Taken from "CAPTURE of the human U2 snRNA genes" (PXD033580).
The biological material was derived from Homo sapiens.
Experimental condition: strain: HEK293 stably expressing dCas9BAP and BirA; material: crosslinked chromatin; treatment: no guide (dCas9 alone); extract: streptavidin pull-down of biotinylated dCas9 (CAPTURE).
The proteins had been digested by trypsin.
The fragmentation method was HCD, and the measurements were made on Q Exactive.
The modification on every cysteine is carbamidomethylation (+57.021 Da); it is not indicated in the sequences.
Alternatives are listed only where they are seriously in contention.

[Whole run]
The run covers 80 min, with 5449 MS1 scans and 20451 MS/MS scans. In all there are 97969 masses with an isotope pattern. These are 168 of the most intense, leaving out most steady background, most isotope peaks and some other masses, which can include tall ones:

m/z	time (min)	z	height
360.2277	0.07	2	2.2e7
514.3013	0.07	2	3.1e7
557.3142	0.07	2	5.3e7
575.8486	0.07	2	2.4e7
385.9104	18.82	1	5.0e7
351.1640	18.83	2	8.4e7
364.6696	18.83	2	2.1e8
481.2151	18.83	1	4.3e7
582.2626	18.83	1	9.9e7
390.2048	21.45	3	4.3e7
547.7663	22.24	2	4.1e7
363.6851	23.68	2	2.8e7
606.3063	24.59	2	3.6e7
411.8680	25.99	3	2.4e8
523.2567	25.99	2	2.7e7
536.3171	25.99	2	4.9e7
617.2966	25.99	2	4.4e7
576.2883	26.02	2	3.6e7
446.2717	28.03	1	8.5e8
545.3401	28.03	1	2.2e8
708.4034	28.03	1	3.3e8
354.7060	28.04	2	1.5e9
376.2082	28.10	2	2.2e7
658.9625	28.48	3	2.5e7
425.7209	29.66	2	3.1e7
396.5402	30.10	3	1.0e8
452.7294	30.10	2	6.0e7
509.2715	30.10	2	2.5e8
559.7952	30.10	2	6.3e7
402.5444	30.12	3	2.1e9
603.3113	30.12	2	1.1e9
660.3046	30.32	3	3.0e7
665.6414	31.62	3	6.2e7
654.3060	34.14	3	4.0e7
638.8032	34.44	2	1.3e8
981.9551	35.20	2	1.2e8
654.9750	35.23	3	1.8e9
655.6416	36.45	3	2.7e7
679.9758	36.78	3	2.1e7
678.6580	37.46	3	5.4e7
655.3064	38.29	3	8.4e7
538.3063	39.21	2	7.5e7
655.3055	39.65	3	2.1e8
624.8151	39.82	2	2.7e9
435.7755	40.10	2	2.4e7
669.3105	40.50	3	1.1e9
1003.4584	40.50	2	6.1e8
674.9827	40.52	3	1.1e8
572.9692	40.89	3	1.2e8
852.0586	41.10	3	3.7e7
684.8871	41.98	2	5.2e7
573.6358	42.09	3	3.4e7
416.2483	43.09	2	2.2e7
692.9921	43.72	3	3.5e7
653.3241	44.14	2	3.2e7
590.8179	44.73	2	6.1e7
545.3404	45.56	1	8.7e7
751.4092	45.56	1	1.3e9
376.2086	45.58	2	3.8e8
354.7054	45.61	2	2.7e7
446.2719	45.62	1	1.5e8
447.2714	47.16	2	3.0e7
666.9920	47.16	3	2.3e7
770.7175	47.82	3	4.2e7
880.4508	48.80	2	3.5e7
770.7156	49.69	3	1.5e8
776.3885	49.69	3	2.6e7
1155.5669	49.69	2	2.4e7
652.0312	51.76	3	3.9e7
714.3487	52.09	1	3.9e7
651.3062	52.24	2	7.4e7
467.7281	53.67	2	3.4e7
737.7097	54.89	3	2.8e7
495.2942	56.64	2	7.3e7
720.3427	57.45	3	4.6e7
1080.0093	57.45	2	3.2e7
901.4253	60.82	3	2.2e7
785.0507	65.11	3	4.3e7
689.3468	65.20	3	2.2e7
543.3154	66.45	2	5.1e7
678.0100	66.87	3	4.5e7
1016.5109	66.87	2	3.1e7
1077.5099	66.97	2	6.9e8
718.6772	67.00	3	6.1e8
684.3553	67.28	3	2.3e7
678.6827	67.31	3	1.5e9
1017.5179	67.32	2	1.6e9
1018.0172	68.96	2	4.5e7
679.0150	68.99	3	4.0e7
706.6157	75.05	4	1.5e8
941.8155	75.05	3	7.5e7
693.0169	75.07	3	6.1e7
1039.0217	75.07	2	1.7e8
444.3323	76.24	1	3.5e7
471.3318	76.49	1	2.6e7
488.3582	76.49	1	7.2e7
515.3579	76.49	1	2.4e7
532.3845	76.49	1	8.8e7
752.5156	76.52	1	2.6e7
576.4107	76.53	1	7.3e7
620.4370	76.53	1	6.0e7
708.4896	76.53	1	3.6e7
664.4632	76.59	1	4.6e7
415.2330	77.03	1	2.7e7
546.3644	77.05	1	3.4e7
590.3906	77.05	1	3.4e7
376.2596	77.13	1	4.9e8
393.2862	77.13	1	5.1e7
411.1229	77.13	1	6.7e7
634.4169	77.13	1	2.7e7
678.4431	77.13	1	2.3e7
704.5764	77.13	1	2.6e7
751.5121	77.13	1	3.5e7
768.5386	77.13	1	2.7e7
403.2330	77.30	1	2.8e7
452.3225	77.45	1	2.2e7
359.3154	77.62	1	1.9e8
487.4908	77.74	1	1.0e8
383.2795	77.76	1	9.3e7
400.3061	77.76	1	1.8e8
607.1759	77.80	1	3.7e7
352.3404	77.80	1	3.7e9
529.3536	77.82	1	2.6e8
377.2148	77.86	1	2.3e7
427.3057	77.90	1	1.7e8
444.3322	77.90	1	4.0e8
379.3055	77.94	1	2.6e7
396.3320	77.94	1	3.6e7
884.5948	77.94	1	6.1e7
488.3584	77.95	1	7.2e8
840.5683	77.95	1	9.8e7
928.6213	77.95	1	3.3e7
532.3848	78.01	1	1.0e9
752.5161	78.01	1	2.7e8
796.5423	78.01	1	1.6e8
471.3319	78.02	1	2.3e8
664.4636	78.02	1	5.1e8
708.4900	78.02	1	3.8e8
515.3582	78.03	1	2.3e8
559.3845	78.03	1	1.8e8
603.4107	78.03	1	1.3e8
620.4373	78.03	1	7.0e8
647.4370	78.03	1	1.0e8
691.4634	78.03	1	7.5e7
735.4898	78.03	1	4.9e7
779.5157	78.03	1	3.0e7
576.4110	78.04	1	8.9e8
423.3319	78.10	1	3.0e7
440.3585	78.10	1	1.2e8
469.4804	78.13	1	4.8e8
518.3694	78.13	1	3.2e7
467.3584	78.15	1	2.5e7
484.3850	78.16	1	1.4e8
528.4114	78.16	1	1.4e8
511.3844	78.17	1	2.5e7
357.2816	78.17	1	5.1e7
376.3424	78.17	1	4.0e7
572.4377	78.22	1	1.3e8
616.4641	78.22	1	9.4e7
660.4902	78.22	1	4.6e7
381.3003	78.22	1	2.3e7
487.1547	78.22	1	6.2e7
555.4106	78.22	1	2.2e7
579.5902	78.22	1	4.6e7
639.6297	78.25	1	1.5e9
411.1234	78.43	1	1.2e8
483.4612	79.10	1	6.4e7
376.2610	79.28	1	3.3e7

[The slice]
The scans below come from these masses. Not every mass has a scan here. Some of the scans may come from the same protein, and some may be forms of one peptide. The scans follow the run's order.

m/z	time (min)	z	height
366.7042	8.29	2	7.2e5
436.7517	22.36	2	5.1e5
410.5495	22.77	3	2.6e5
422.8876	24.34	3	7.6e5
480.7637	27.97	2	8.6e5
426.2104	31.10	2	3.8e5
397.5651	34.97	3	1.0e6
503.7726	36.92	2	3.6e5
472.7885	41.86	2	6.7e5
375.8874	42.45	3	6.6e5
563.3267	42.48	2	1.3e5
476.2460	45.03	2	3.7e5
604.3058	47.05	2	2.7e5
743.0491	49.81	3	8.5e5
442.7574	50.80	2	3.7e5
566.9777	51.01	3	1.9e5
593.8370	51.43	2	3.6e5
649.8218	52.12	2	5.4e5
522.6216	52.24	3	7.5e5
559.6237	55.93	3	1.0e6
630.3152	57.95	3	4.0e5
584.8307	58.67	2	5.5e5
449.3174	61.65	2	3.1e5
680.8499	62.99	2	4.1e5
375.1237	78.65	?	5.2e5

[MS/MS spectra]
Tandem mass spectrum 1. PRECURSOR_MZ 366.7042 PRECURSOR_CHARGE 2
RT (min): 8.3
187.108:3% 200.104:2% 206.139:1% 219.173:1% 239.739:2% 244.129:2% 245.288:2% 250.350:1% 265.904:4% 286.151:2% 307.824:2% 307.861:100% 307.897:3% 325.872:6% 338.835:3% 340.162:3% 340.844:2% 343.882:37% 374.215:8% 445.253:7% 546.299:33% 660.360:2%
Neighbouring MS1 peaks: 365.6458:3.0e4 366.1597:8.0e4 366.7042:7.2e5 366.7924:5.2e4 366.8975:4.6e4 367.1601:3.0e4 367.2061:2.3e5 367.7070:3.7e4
Candidates, best first:
* VSATAGAR	0.85
* other	0.15
Protein: Melanoma-associated antigen B10 (MAGEB10, Q96LZ2)
Annotation: 374.215 y4, 546.299 y6, 187.108 b2, 286.151 y3-NH3, 200.104 internal AGA, 244.129 internal ATA

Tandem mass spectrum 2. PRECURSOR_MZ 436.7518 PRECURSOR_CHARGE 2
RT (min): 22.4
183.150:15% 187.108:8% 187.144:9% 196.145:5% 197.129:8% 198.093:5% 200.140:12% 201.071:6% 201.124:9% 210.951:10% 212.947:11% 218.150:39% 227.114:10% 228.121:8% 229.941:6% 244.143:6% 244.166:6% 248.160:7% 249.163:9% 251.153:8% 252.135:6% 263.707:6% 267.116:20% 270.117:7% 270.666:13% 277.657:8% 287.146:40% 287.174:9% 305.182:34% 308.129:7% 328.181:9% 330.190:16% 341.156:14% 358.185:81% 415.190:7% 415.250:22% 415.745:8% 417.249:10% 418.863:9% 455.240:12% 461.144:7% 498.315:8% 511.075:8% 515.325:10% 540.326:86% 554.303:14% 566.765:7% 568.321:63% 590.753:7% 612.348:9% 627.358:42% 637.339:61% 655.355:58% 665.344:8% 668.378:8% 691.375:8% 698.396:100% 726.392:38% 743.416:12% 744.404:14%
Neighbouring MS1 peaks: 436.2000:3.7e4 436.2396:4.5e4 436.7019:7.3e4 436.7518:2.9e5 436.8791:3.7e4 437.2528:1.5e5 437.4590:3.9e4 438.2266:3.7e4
Candidates, best first:
* [Carbamyl]-SRAPISAK	0.85
* other	0.15
Protein: Ribose-phosphate pyrophosphokinase 1 (PRPS1, P60891) (or a close relative)
Annotation: 218.150 y2, 305.182 y3, 515.325 y5, 287.146 b2, 358.185 b3, 455.240 b4, 228.121 b4²⁺, 568.321 b5, 655.355 b6, 328.181 b6²⁺, 726.392 b7, 200.140 y2-H2O, 201.124 y2-NH3, 287.174 y3-H2O, 270.117 b2-NH3, 341.156 b3-NH3, 637.339 b6-H2O, 330.190 a3, 540.326 a5, 627.358 a6, 698.396 a7

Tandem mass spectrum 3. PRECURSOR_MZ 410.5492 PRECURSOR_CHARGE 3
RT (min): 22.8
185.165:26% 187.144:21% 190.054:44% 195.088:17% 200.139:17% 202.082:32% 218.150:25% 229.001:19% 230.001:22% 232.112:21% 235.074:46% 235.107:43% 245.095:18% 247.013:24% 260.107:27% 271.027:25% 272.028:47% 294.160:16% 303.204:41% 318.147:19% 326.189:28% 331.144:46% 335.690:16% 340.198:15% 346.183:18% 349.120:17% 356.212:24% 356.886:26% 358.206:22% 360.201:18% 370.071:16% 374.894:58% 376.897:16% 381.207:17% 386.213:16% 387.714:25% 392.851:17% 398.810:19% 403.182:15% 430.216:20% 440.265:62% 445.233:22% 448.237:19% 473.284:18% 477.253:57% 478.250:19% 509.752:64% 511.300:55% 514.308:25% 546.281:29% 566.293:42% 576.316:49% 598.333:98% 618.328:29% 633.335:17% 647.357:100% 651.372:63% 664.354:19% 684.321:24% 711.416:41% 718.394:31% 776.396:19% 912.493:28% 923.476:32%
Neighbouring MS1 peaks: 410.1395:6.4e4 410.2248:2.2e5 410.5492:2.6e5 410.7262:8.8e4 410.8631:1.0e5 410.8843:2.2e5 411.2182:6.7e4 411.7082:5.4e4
Candidates, best first:
* AVM[Oxidation]SNLSAHGVK	0.99
Protein: Stalled ribosome sensor GCN1 (GCN1, Q92616)
Annotation: 303.204 y3, 440.265 y4, 511.300 y5, 598.333 y6, 711.416 y7, 356.212 y7²⁺, 912.493 y9, 318.147 b3, 448.237 y9-NH3²⁺

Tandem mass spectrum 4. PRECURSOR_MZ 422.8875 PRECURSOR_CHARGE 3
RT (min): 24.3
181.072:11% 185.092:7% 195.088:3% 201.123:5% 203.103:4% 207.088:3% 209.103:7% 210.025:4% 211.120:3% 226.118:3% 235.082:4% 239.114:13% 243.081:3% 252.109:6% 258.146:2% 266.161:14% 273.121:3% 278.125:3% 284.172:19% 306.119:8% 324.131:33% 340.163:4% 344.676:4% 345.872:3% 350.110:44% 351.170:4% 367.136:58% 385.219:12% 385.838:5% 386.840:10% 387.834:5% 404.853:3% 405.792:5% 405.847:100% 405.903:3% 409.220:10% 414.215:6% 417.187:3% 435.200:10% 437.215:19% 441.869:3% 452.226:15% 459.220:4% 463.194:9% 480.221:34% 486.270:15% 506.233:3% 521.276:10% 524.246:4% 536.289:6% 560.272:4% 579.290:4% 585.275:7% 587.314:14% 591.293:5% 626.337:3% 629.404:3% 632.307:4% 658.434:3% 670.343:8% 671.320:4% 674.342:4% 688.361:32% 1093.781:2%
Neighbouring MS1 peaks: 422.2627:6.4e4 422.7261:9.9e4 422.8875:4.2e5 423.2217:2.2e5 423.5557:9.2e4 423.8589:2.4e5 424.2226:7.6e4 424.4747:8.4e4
Candidates, best first:
* [Carbamyl]-HADIVTTTTHK	0.90
Protein: Serine hydroxymethyltransferase, mitochondrial (SHMT2, P34897)
Annotation: 284.172 y2, 385.219 y3, 486.270 y4, 587.314 y5, 688.361 y6, 181.072 b1, 252.109 b2, 367.136 b3, 480.221 b4, 579.290 b5, 266.161 y2-H2O, 452.226 a4, 340.163 internal TTH

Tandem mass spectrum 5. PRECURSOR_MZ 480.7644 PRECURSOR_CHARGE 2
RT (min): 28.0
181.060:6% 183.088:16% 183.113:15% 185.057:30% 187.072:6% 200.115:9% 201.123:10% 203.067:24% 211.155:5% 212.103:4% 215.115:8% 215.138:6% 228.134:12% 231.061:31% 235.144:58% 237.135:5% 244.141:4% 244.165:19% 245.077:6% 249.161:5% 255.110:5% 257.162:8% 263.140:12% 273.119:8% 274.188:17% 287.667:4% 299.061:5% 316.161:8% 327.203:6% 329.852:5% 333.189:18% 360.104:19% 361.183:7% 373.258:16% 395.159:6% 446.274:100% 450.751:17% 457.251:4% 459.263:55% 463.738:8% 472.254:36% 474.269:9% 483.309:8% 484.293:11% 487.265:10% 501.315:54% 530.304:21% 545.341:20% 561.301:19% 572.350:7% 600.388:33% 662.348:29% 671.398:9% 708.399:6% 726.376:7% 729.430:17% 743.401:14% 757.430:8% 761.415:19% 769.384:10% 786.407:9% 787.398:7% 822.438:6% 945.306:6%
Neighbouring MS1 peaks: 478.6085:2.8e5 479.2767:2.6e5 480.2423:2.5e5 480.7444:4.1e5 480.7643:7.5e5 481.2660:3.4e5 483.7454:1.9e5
Candidates, best first:
* [Carbamyl]-RVTSIADR	0.90
Protein: Ribose-phosphate pyrophosphokinase 1 (PRPS1, P60891) (or a close relative)
Annotation: 361.183 y3, 474.269 y4, 561.301 y5, 662.348 y6, 761.415 y7, 200.115 b1, 487.265 b4, 786.407 b7, 273.119 y2-NH3, 743.401 y7-H2O, 769.384 b7-NH3, 472.254 parent-NH3²⁺

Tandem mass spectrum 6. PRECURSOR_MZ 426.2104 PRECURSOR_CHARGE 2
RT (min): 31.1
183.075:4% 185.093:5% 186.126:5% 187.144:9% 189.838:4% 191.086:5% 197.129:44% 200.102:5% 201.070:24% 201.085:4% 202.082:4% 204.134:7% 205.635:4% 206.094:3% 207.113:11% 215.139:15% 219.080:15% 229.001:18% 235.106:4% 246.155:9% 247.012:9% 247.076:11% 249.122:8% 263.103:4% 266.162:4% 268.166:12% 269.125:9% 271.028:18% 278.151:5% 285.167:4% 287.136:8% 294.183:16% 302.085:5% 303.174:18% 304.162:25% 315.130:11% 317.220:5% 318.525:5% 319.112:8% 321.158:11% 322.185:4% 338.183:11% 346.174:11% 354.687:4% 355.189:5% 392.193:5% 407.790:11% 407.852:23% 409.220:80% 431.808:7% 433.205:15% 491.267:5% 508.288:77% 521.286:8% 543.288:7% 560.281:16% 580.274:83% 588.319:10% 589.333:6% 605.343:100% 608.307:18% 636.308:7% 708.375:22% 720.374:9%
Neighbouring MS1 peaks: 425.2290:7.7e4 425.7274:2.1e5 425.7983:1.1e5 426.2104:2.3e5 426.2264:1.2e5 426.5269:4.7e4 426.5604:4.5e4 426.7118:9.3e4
Candidates, best first:
* MDPVAYR	0.99
Protein: Glutamine--tRNA ligase (QARS1, P47897)
Annotation: 338.183 y2, 409.220 y3, 508.288 y4, 605.343 y5, 303.174 y5²⁺, 720.374 y6, 247.076 b2, 321.158 y2-NH3, 392.193 y3-NH3, 491.267 y4-NH3, 588.319 y5-NH3, 219.080 a2, 268.166 internal PVA

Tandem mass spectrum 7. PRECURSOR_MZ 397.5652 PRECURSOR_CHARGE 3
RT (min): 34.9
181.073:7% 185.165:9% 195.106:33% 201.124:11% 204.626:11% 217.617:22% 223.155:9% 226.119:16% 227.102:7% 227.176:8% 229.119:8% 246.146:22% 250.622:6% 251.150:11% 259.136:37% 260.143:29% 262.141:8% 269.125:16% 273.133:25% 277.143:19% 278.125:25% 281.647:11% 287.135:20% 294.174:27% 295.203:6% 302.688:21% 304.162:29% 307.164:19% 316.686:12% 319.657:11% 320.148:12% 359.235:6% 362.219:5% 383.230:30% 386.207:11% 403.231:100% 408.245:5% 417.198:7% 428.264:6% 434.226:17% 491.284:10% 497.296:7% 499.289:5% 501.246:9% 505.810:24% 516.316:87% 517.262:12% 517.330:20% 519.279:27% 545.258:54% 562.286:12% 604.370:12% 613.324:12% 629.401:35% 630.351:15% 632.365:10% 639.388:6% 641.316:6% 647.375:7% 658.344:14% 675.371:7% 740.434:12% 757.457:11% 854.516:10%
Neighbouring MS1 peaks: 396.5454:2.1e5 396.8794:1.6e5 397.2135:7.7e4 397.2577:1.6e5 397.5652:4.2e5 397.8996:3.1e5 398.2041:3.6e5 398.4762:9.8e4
Candidates, best first:
* [Carbamyl]-HRPQLLVER	0.90
Protein: Glutamine--tRNA ligase (QARS1, P47897)
Annotation: 304.162 y2, 403.231 y3, 516.316 y4, 629.401 y5, 757.457 y6, 854.516 y7, 505.810 y8²⁺, 181.073 b1, 434.226 b3, 217.617 b3²⁺, 562.286 b4, 281.647 b4²⁺, 675.371 b5, 287.135 y2-NH3, 386.207 y3-NH3, 499.289 y4-NH3, 740.434 y6-NH3, 497.296 y8-NH3²⁺, 320.148 b2-NH3, 417.198 b3-NH3, 545.258 b4-NH3, 273.133 b4-NH3²⁺, 658.344 b5-NH3, 647.375 a5, 201.124 internal VE-CO, 226.119 internal PQ, 227.176 internal LL, 229.119 internal VE

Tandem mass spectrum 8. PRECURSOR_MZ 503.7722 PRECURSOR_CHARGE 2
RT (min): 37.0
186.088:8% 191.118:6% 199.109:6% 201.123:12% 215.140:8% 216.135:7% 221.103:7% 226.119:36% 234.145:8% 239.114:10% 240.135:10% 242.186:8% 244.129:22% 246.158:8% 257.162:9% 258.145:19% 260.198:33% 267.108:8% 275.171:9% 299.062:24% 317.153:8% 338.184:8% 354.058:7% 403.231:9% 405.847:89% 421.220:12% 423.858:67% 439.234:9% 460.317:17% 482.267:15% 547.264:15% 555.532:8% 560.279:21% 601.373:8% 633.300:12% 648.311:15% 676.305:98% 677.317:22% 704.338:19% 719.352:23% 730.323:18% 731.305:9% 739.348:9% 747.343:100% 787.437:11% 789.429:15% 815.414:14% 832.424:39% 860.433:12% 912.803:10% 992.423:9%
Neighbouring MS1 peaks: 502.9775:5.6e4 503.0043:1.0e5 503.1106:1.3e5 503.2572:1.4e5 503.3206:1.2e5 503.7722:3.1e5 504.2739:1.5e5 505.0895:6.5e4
Candidates, best first:
* [Carbamyl]-AFREEAIK	0.80
* other	0.20
Protein: X-ray repair cross-complementing protein 5 (XRCC5, P13010), if the peptide is right
Annotation: 260.198 y2, 547.264 b4, 676.305 b5, 747.343 b6, 860.433 b7, 242.186 y2-H2O, 730.323 b6-NH3, 648.311 a5, 719.352 a6

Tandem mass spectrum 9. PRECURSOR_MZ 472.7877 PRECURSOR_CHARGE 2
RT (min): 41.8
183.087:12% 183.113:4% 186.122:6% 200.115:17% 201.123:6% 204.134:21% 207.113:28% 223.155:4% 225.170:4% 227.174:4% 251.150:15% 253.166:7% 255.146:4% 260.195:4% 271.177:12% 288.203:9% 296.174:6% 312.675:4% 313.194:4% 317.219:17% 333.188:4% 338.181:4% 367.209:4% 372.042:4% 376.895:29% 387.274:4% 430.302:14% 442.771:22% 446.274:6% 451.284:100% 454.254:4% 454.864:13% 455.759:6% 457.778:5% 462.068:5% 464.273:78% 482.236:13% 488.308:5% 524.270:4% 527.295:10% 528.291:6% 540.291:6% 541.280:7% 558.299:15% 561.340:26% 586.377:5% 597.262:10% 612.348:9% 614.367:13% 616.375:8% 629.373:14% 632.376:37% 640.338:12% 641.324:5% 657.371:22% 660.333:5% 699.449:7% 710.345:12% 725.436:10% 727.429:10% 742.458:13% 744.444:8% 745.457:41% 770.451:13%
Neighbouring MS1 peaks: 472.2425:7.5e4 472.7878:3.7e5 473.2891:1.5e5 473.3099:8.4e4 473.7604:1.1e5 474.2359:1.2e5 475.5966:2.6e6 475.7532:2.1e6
Candidates, best first:
* [Carbamyl]-RLASSVLR	0.90
Protein: Large ribosomal subunit protein eL19 (RPL19, P84098)
Annotation: 288.203 y2, 387.274 y3, 561.340 y5, 632.376 y6, 745.457 y7, 200.115 b1, 313.194 b2, 558.299 b5, 657.371 b6, 770.451 b7, 271.177 y2-NH3, 614.367 y6-H2O, 296.174 b2-NH3, 367.209 b3-NH3, 540.291 b5-H2O, 541.280 b5-NH3, 640.338 b6-NH3, 629.373 a6, 742.458 a7, 464.273 parent-NH3²⁺

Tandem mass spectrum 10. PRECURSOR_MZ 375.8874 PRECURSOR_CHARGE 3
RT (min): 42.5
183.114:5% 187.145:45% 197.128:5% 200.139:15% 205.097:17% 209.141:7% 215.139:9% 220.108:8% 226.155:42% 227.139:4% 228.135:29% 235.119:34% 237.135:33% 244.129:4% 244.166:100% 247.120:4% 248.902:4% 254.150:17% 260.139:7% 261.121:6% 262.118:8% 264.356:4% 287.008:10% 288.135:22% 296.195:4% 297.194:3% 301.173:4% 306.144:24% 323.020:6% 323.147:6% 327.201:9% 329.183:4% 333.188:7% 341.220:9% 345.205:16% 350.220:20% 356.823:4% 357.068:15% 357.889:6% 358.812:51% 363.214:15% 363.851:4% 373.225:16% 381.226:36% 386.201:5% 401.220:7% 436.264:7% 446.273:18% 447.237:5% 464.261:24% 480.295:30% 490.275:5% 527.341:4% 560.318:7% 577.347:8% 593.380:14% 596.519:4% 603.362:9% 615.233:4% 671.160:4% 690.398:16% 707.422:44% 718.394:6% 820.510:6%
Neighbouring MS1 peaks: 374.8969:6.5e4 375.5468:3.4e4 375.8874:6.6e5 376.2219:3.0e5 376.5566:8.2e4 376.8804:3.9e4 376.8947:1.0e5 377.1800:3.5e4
Candidates, best first:
* FGTINIVHPK	0.99
Protein: Phosphoserine aminotransferase (PSAT1, Q9Y617)
Annotation: 244.166 y2, 381.226 y3, 480.295 y4, 593.380 y5, 297.194 y5²⁺, 707.422 y6, 820.510 y7, 205.097 b2, 306.144 b3, 490.275 b9²⁺, 226.155 y2-H2O, 227.139 y2-NH3, 363.214 y3-H2O, 690.398 y6-NH3, 288.135 b3-H2O, 401.220 b4-H2O, 329.183 internal TIN, 341.220 internal INI, 350.220 internal IVH, 464.261 internal NIVH

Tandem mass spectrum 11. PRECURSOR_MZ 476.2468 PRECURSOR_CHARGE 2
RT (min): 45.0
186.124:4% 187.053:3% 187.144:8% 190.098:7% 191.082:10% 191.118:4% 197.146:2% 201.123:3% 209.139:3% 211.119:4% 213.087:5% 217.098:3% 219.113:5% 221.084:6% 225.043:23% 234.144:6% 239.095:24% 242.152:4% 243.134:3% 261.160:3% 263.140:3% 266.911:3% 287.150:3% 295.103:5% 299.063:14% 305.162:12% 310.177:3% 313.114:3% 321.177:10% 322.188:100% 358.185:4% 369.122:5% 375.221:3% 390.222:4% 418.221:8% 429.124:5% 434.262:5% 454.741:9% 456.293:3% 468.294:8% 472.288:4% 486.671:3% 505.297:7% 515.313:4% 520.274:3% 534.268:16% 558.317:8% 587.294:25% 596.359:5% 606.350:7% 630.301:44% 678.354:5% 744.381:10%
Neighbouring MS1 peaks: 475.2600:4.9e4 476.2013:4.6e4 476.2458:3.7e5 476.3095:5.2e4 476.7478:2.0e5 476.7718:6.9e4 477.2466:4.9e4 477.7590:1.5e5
Candidates, best first:
* [Carbamyl]-FARPDFR	0.75
* other	0.25
Protein: PRA1 family protein 3 (ARL6IP5, O75915), if the peptide is right
Annotation: 322.188 y2, 534.268 y4, 191.082 b1, 418.221 b3, 630.301 b5, 305.162 y2-NH3, 744.381 y6-NH3, 390.222 a3, 213.087 internal PD

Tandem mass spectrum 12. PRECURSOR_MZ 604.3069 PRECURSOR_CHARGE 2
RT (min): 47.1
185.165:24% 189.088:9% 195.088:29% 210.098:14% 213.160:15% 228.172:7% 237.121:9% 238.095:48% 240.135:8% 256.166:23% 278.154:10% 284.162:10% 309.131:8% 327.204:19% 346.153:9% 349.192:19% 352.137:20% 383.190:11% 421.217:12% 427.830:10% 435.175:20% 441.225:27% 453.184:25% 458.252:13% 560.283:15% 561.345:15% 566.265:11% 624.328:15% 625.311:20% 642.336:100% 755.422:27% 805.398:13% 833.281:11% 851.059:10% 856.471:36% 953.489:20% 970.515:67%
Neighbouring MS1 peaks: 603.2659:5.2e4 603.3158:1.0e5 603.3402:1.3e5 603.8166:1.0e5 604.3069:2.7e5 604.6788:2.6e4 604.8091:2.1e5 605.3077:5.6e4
Candidates, best first:
* [Carbamyl]-GHNTLPSPWR	0.90
Protein: Glutamine--tRNA ligase (QARS1, P47897)
Annotation: 458.252 y3, 642.336 y5, 755.422 y6, 856.471 y7, 970.515 y8, 238.095 b2, 352.137 b3, 453.184 b4, 566.265 b5, 441.225 y3-NH3, 624.328 y5-H2O, 625.311 y5-NH3, 953.489 y8-NH3, 435.175 b4-H2O, 210.098 a2

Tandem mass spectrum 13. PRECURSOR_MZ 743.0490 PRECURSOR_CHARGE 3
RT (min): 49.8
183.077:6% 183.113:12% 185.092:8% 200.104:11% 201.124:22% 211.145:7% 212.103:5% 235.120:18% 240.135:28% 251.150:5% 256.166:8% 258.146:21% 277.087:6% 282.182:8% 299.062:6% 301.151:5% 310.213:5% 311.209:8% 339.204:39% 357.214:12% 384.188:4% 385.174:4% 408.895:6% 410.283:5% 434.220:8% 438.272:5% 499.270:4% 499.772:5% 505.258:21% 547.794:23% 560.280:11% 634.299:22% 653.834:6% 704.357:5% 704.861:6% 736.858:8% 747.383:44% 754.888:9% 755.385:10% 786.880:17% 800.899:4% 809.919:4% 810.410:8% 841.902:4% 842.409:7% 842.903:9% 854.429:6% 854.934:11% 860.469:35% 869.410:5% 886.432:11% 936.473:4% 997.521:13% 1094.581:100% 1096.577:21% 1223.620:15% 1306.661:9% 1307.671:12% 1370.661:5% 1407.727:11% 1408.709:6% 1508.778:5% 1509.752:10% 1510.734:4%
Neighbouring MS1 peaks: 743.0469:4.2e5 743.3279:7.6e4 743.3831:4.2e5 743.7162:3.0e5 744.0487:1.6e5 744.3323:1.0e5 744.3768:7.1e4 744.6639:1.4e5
Candidates, best first:
* VGVTVAQTTM[Oxidation]EPHLLEACVR	0.99
Protein: Glutamine--tRNA ligase (QARS1, P47897)
Annotation: 434.220 y3, 505.258 y4, 634.299 y5, 747.383 y6, 860.469 y7, 997.521 y8, 499.270 y8²⁺, 1094.581 y9, 547.794 y9²⁺, 1223.620 y10, 1370.661 y11, 786.880 y13²⁺, 886.432 y15²⁺, 256.166 b3, 357.214 b4, 1306.661 y11-CH4SO, 754.888 y13-CH4SO²⁺, 841.902 y14-H2O²⁺, 854.429 y15-CH4SO²⁺, 339.204 b4-H2O, 438.272 b5-H2O, 183.113 internal VT-H2O, 200.104 internal AQ, 201.124 internal VT, 235.120 internal PH, 240.135 internal GVT-H2O, 251.150 internal HL, 258.146 internal GVT, 277.087 internal M[Oxidation]E, 301.151 internal AQT, 499.772 y8²⁺ isotope, 755.385 y13-CH4SO²⁺ isotope, 842.409 y14-H2O²⁺ isotope, 842.903 y14-H2O²⁺ 2nd isotope, 854.934 y15-CH4SO²⁺ isotope, 1307.671 y11-CH4SO isotope

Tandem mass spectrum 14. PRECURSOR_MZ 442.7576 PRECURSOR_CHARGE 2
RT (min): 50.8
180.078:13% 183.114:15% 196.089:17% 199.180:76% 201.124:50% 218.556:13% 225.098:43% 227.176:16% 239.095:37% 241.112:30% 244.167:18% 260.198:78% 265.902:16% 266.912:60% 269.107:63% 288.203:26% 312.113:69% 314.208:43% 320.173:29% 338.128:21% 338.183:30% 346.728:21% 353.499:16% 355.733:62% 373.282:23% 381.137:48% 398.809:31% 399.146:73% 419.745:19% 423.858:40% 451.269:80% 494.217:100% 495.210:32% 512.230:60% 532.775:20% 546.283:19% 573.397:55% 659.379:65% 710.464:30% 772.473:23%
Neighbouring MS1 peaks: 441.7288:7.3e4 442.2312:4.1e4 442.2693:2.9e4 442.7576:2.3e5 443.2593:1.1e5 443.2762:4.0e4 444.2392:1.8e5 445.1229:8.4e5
Candidates, best first:
* [Carbamyl]-MHSLLIK	0.90
Protein: Coatomer subunit alpha (COPA, P53621)
Annotation: 260.198 y2, 373.282 y3, 573.397 y5, 710.464 y6, 355.733 y6²⁺, 312.113 b2, 399.146 b3, 512.230 b4, 346.728 y6-H2O²⁺, 381.137 b3-H2O, 494.217 b4-H2O, 314.208 internal SLL, 320.173 internal HSL-H2O, 338.183 internal HSL, 451.269 internal HSLL

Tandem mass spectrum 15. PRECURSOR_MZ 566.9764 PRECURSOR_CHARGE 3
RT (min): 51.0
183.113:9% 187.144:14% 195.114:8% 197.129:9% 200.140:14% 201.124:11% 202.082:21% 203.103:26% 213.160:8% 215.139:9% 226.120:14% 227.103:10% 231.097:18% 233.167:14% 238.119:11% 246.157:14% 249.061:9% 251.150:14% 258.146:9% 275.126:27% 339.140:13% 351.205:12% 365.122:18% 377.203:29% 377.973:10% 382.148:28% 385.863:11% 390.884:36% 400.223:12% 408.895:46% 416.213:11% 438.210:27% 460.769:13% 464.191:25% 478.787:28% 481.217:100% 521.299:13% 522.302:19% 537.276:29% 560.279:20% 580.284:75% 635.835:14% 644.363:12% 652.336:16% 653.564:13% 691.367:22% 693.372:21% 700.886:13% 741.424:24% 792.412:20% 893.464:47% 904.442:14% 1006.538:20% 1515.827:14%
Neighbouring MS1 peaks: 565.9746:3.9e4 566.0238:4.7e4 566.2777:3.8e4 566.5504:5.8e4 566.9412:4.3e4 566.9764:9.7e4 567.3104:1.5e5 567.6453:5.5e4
Candidates, best first:
* [Carbamyl]-HSNVVILTTSNITEK	0.90
Protein: Pachytene checkpoint protein 2 homolog (TRIP13, Q15645)
Annotation: 377.203 y3, 691.367 y6, 792.412 y7, 893.464 y8, 1006.538 y9, 382.148 b3, 481.217 b4, 580.284 b5, 693.372 b6, 258.146 y2-H2O, 365.122 b3-NH3, 464.191 b4-NH3, 400.223 internal SNVV, 416.213 internal TSNI

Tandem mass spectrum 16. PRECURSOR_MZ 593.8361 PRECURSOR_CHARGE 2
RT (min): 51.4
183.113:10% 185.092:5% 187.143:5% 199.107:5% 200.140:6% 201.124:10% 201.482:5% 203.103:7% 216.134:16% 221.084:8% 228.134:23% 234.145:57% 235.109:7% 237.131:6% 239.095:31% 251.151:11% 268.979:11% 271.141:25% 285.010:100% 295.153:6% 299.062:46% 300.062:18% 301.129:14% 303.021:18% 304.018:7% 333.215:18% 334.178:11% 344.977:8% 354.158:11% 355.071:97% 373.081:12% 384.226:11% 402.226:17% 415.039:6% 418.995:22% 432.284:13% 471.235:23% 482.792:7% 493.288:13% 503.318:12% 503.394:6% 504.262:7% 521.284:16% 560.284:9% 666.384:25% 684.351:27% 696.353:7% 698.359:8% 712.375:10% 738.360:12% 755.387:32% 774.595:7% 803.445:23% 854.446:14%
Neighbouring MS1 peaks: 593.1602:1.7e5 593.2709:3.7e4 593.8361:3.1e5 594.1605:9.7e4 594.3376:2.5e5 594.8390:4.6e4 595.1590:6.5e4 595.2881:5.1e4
Candidates, best first:
* [Carbamyl]-LNLHYAVVSK	0.85
* other	0.15
Protein: Glutamine--tRNA ligase (QARS1, P47897)
Annotation: 234.145 y2, 333.215 y3, 432.284 y4, 503.318 y5, 666.384 y6, 803.445 y7, 402.226 y7²⁺, 271.141 b2, 384.226 b3, 521.284 b4, 684.351 b5, 755.387 b6, 854.446 b7, 216.134 y2-H2O, 504.262 b4-NH3, 738.360 b6-NH3, 493.288 a4, 334.178 internal YAV, 471.235 internal HYAV

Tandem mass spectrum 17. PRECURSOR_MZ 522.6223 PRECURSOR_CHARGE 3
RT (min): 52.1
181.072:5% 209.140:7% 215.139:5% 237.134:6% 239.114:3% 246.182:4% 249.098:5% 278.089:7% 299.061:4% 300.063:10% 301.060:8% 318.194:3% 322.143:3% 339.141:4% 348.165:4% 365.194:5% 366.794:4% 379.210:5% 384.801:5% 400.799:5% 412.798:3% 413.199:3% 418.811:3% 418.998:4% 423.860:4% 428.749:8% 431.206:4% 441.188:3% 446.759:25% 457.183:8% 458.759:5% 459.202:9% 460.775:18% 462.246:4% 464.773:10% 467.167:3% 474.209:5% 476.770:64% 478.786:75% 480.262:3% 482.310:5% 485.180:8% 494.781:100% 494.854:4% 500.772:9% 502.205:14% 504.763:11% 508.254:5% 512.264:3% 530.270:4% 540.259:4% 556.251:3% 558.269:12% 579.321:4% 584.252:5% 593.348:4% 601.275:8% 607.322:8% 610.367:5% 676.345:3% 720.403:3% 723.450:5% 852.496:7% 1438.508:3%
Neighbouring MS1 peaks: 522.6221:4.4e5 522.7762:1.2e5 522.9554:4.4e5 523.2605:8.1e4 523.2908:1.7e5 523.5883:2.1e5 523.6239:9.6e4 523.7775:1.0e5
Candidates, best first:
* [Carbamyl]-HTGYVIELQHVVK	0.40
* other	0.60
Protein: Glutamine--tRNA ligase (QARS1, P47897), if the peptide is right
Annotation: 246.182 y2, 482.310 y4, 610.367 y5, 723.450 y6, 852.496 y7, 181.072 b1, 339.141 b3, 502.205 b4, 601.275 b5, 593.348 y5-NH3, 413.199 b7-H2O²⁺, 474.209 a4

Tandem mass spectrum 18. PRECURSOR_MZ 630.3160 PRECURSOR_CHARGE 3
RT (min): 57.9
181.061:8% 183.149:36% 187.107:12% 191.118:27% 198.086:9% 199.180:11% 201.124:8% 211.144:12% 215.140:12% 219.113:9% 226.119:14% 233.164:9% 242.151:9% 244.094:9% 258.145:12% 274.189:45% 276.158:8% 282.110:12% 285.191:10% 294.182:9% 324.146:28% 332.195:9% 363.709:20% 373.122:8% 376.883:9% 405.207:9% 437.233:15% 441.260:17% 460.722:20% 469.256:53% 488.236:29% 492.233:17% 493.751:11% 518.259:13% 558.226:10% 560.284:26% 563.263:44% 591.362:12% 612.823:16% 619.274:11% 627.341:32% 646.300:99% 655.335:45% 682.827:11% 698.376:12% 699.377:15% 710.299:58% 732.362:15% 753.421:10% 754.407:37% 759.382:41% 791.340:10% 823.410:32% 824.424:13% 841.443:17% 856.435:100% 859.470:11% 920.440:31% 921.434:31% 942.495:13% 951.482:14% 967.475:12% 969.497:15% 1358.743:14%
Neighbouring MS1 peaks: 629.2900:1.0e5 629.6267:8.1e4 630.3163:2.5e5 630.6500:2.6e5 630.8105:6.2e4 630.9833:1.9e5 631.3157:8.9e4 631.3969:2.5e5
Candidates, best first:
* AFIHWVSQPLM[Oxidation]CEVR	0.99
Protein: Glutamine--tRNA ligase (QARS1, P47897)
Annotation: 274.189 y2, 563.263 y4, 710.299 y5, 920.440 y7, 460.722 y7²⁺, 219.113 b2, 332.195 b3, 469.256 b4, 655.335 b5, 754.407 b6, 841.443 b7, 969.497 b8, 646.300 y5-CH4SO, 759.382 y6-CH4SO, 856.435 y7-CH4SO, 951.482 b8-H2O, 191.118 a2, 441.260 a4, 627.341 a5, 437.233 internal IHW

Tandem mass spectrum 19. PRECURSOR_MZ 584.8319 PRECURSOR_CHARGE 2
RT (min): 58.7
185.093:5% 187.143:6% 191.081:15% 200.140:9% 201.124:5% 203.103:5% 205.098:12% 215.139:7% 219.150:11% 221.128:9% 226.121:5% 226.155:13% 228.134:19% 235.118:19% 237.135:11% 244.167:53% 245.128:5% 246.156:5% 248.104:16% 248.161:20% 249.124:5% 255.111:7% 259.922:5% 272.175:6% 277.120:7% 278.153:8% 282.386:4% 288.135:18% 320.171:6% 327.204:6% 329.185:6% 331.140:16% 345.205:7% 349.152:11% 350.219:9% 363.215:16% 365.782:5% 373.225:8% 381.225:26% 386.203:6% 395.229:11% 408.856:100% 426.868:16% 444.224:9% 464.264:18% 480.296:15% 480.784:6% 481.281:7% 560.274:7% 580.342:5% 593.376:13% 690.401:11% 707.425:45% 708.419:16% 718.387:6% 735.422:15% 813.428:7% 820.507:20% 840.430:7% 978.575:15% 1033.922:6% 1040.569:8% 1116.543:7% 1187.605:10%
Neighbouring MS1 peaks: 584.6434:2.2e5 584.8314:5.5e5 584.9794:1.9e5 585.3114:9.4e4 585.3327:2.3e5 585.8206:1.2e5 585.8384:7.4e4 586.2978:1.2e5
Against scan 10, this peptide measures about 43.01 Da heavier. The peaks in common include that scan's y2, y3, y4, y5, y6 and y7. Shifted by that mass: scan 10's b2 to 248.104, b3 to 349.152.
Candidates, best first:
* [Carbamyl]-FGTINIVHPK	0.90
Protein: Phosphoserine aminotransferase (PSAT1, Q9Y617)
Annotation: 244.167 y2, 381.225 y3, 480.296 y4, 593.376 y5, 707.425 y6, 820.507 y7, 978.575 y9, 191.081 b1, 248.104 b2, 349.152 b3, 226.155 y2-H2O, 363.215 y3-H2O, 690.401 y6-NH3, 480.784 y9-H2O²⁺, 481.281 y9-NH3²⁺, 331.140 b3-H2O, 444.224 b4-H2O, 327.204 internal NIV, 329.185 internal TIN, 350.219 internal IVH, 386.203 internal GTIN, 464.264 internal NIVH

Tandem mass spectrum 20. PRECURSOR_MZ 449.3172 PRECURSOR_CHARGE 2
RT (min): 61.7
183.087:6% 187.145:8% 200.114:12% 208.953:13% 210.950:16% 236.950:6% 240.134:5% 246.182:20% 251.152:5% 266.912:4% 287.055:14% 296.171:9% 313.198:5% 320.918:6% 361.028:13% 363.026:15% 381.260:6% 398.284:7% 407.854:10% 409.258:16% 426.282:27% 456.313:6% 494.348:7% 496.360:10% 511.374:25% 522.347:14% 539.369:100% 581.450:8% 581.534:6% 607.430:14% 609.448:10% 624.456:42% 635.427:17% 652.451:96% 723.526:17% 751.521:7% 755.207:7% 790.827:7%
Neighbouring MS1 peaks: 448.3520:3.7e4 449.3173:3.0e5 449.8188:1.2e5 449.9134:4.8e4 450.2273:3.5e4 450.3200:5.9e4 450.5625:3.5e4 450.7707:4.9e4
Candidates, best first:
* [Carbamyl]-RIILLVK	0.85
* other	0.15
Protein: 6-phosphogluconate dehydrogenase, decarboxylating (PGD, P52209)
Annotation: 246.182 y2, 200.114 b1, 313.198 b2, 426.282 b3, 539.369 b4, 652.451 b5, 751.521 b6, 296.171 b2-NH3, 409.258 b3-NH3, 522.347 b4-NH3, 635.427 b5-NH3, 398.284 a3, 511.374 a4, 624.456 a5, 723.526 a6

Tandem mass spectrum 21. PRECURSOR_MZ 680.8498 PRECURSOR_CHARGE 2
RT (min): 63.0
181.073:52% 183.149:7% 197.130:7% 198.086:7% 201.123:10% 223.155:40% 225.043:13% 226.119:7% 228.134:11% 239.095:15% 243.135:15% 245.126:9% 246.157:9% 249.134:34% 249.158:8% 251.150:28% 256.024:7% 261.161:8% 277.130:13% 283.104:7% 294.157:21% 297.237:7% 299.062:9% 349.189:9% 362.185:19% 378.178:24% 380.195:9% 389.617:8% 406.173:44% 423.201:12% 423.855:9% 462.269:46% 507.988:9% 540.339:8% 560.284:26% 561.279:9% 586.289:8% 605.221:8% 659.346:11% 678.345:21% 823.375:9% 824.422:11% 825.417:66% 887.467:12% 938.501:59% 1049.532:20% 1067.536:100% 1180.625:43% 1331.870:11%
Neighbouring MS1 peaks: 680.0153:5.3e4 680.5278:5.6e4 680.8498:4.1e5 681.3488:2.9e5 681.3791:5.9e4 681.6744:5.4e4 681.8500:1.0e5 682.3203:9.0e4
Candidates, best first:
* [Carbamyl]-HIEIFTDLSSR	0.85
* other	0.15
Protein: X-ray repair cross-complementing protein 5 (XRCC5, P13010)
Annotation: 349.189 y3, 462.269 y4, 678.345 y6, 825.417 y7, 938.501 y8, 1067.536 y9, 1180.625 y10, 181.073 b1, 294.157 b2, 423.201 b3, 245.126 y2-NH3, 1049.532 y9-H2O, 201.123 internal LS, 243.135 internal IE, 261.161 internal IF

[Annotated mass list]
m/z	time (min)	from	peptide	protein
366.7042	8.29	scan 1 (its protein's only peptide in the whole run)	VSATAGAR	MAGEB10 (rests on one peptide)
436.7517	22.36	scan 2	[Carbamyl]-SRAPISAK	PRPS1 (or a close relative)
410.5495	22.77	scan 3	AVM[Oxidation]SNLSAHGVK	GCN1
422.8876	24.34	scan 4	[Carbamyl]-HADIVTTTTHK	SHMT2
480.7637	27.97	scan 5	[Carbamyl]-RVTSIADR	PRPS1 (or a close relative)
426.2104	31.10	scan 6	MDPVAYR	QARS1
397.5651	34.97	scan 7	[Carbamyl]-HRPQLLVER	QARS1
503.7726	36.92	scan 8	[Carbamyl]-AFREEAIK (uncertain)	XRCC5, if the peptide is right
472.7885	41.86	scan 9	[Carbamyl]-RLASSVLR	RPL19
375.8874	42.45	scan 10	FGTINIVHPK	PSAT1
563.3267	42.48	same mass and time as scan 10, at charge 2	FGTINIVHPK	PSAT1
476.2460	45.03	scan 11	[Carbamyl]-FARPDFR (uncertain)	ARL6IP5, if the peptide is right
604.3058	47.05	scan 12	[Carbamyl]-GHNTLPSPWR	QARS1
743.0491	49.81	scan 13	VGVTVAQTTM[Oxidation]EPHLLEACVR	QARS1
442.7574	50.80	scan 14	[Carbamyl]-MHSLLIK	COPA
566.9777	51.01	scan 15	[Carbamyl]-HSNVVILTTSNITEK	TRIP13
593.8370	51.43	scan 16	[Carbamyl]-LNLHYAVVSK	QARS1
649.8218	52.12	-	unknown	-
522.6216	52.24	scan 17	[Carbamyl]-HTGYVIELQHVVK (only a guess)	QARS1, if the peptide is right
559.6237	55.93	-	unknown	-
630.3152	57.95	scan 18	AFIHWVSQPLM[Oxidation]CEVR	QARS1
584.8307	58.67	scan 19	[Carbamyl]-FGTINIVHPK	PSAT1
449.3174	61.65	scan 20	[Carbamyl]-RIILLVK	PGD
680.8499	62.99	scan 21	[Carbamyl]-HIEIFTDLSSR	XRCC5
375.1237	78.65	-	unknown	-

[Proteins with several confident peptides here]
- Scans 2 and 5: 2 peptides of Ribose-phosphate pyrophosphokinase 1 (PRPS1, P60891). These scans cover residues 103-110 and 177-184 of its 318 residues. Each could also come from a close relative.
- Scans 6, 7, 12, 13, 16 and 18: 6 peptides of Glutamine--tRNA ligase (QARS1, P47897). These scans cover residues 133-141, 367-376, 413-419, 487-496, 539-558 and 676-690 of its 775 residues. Scan 17 may belong here too.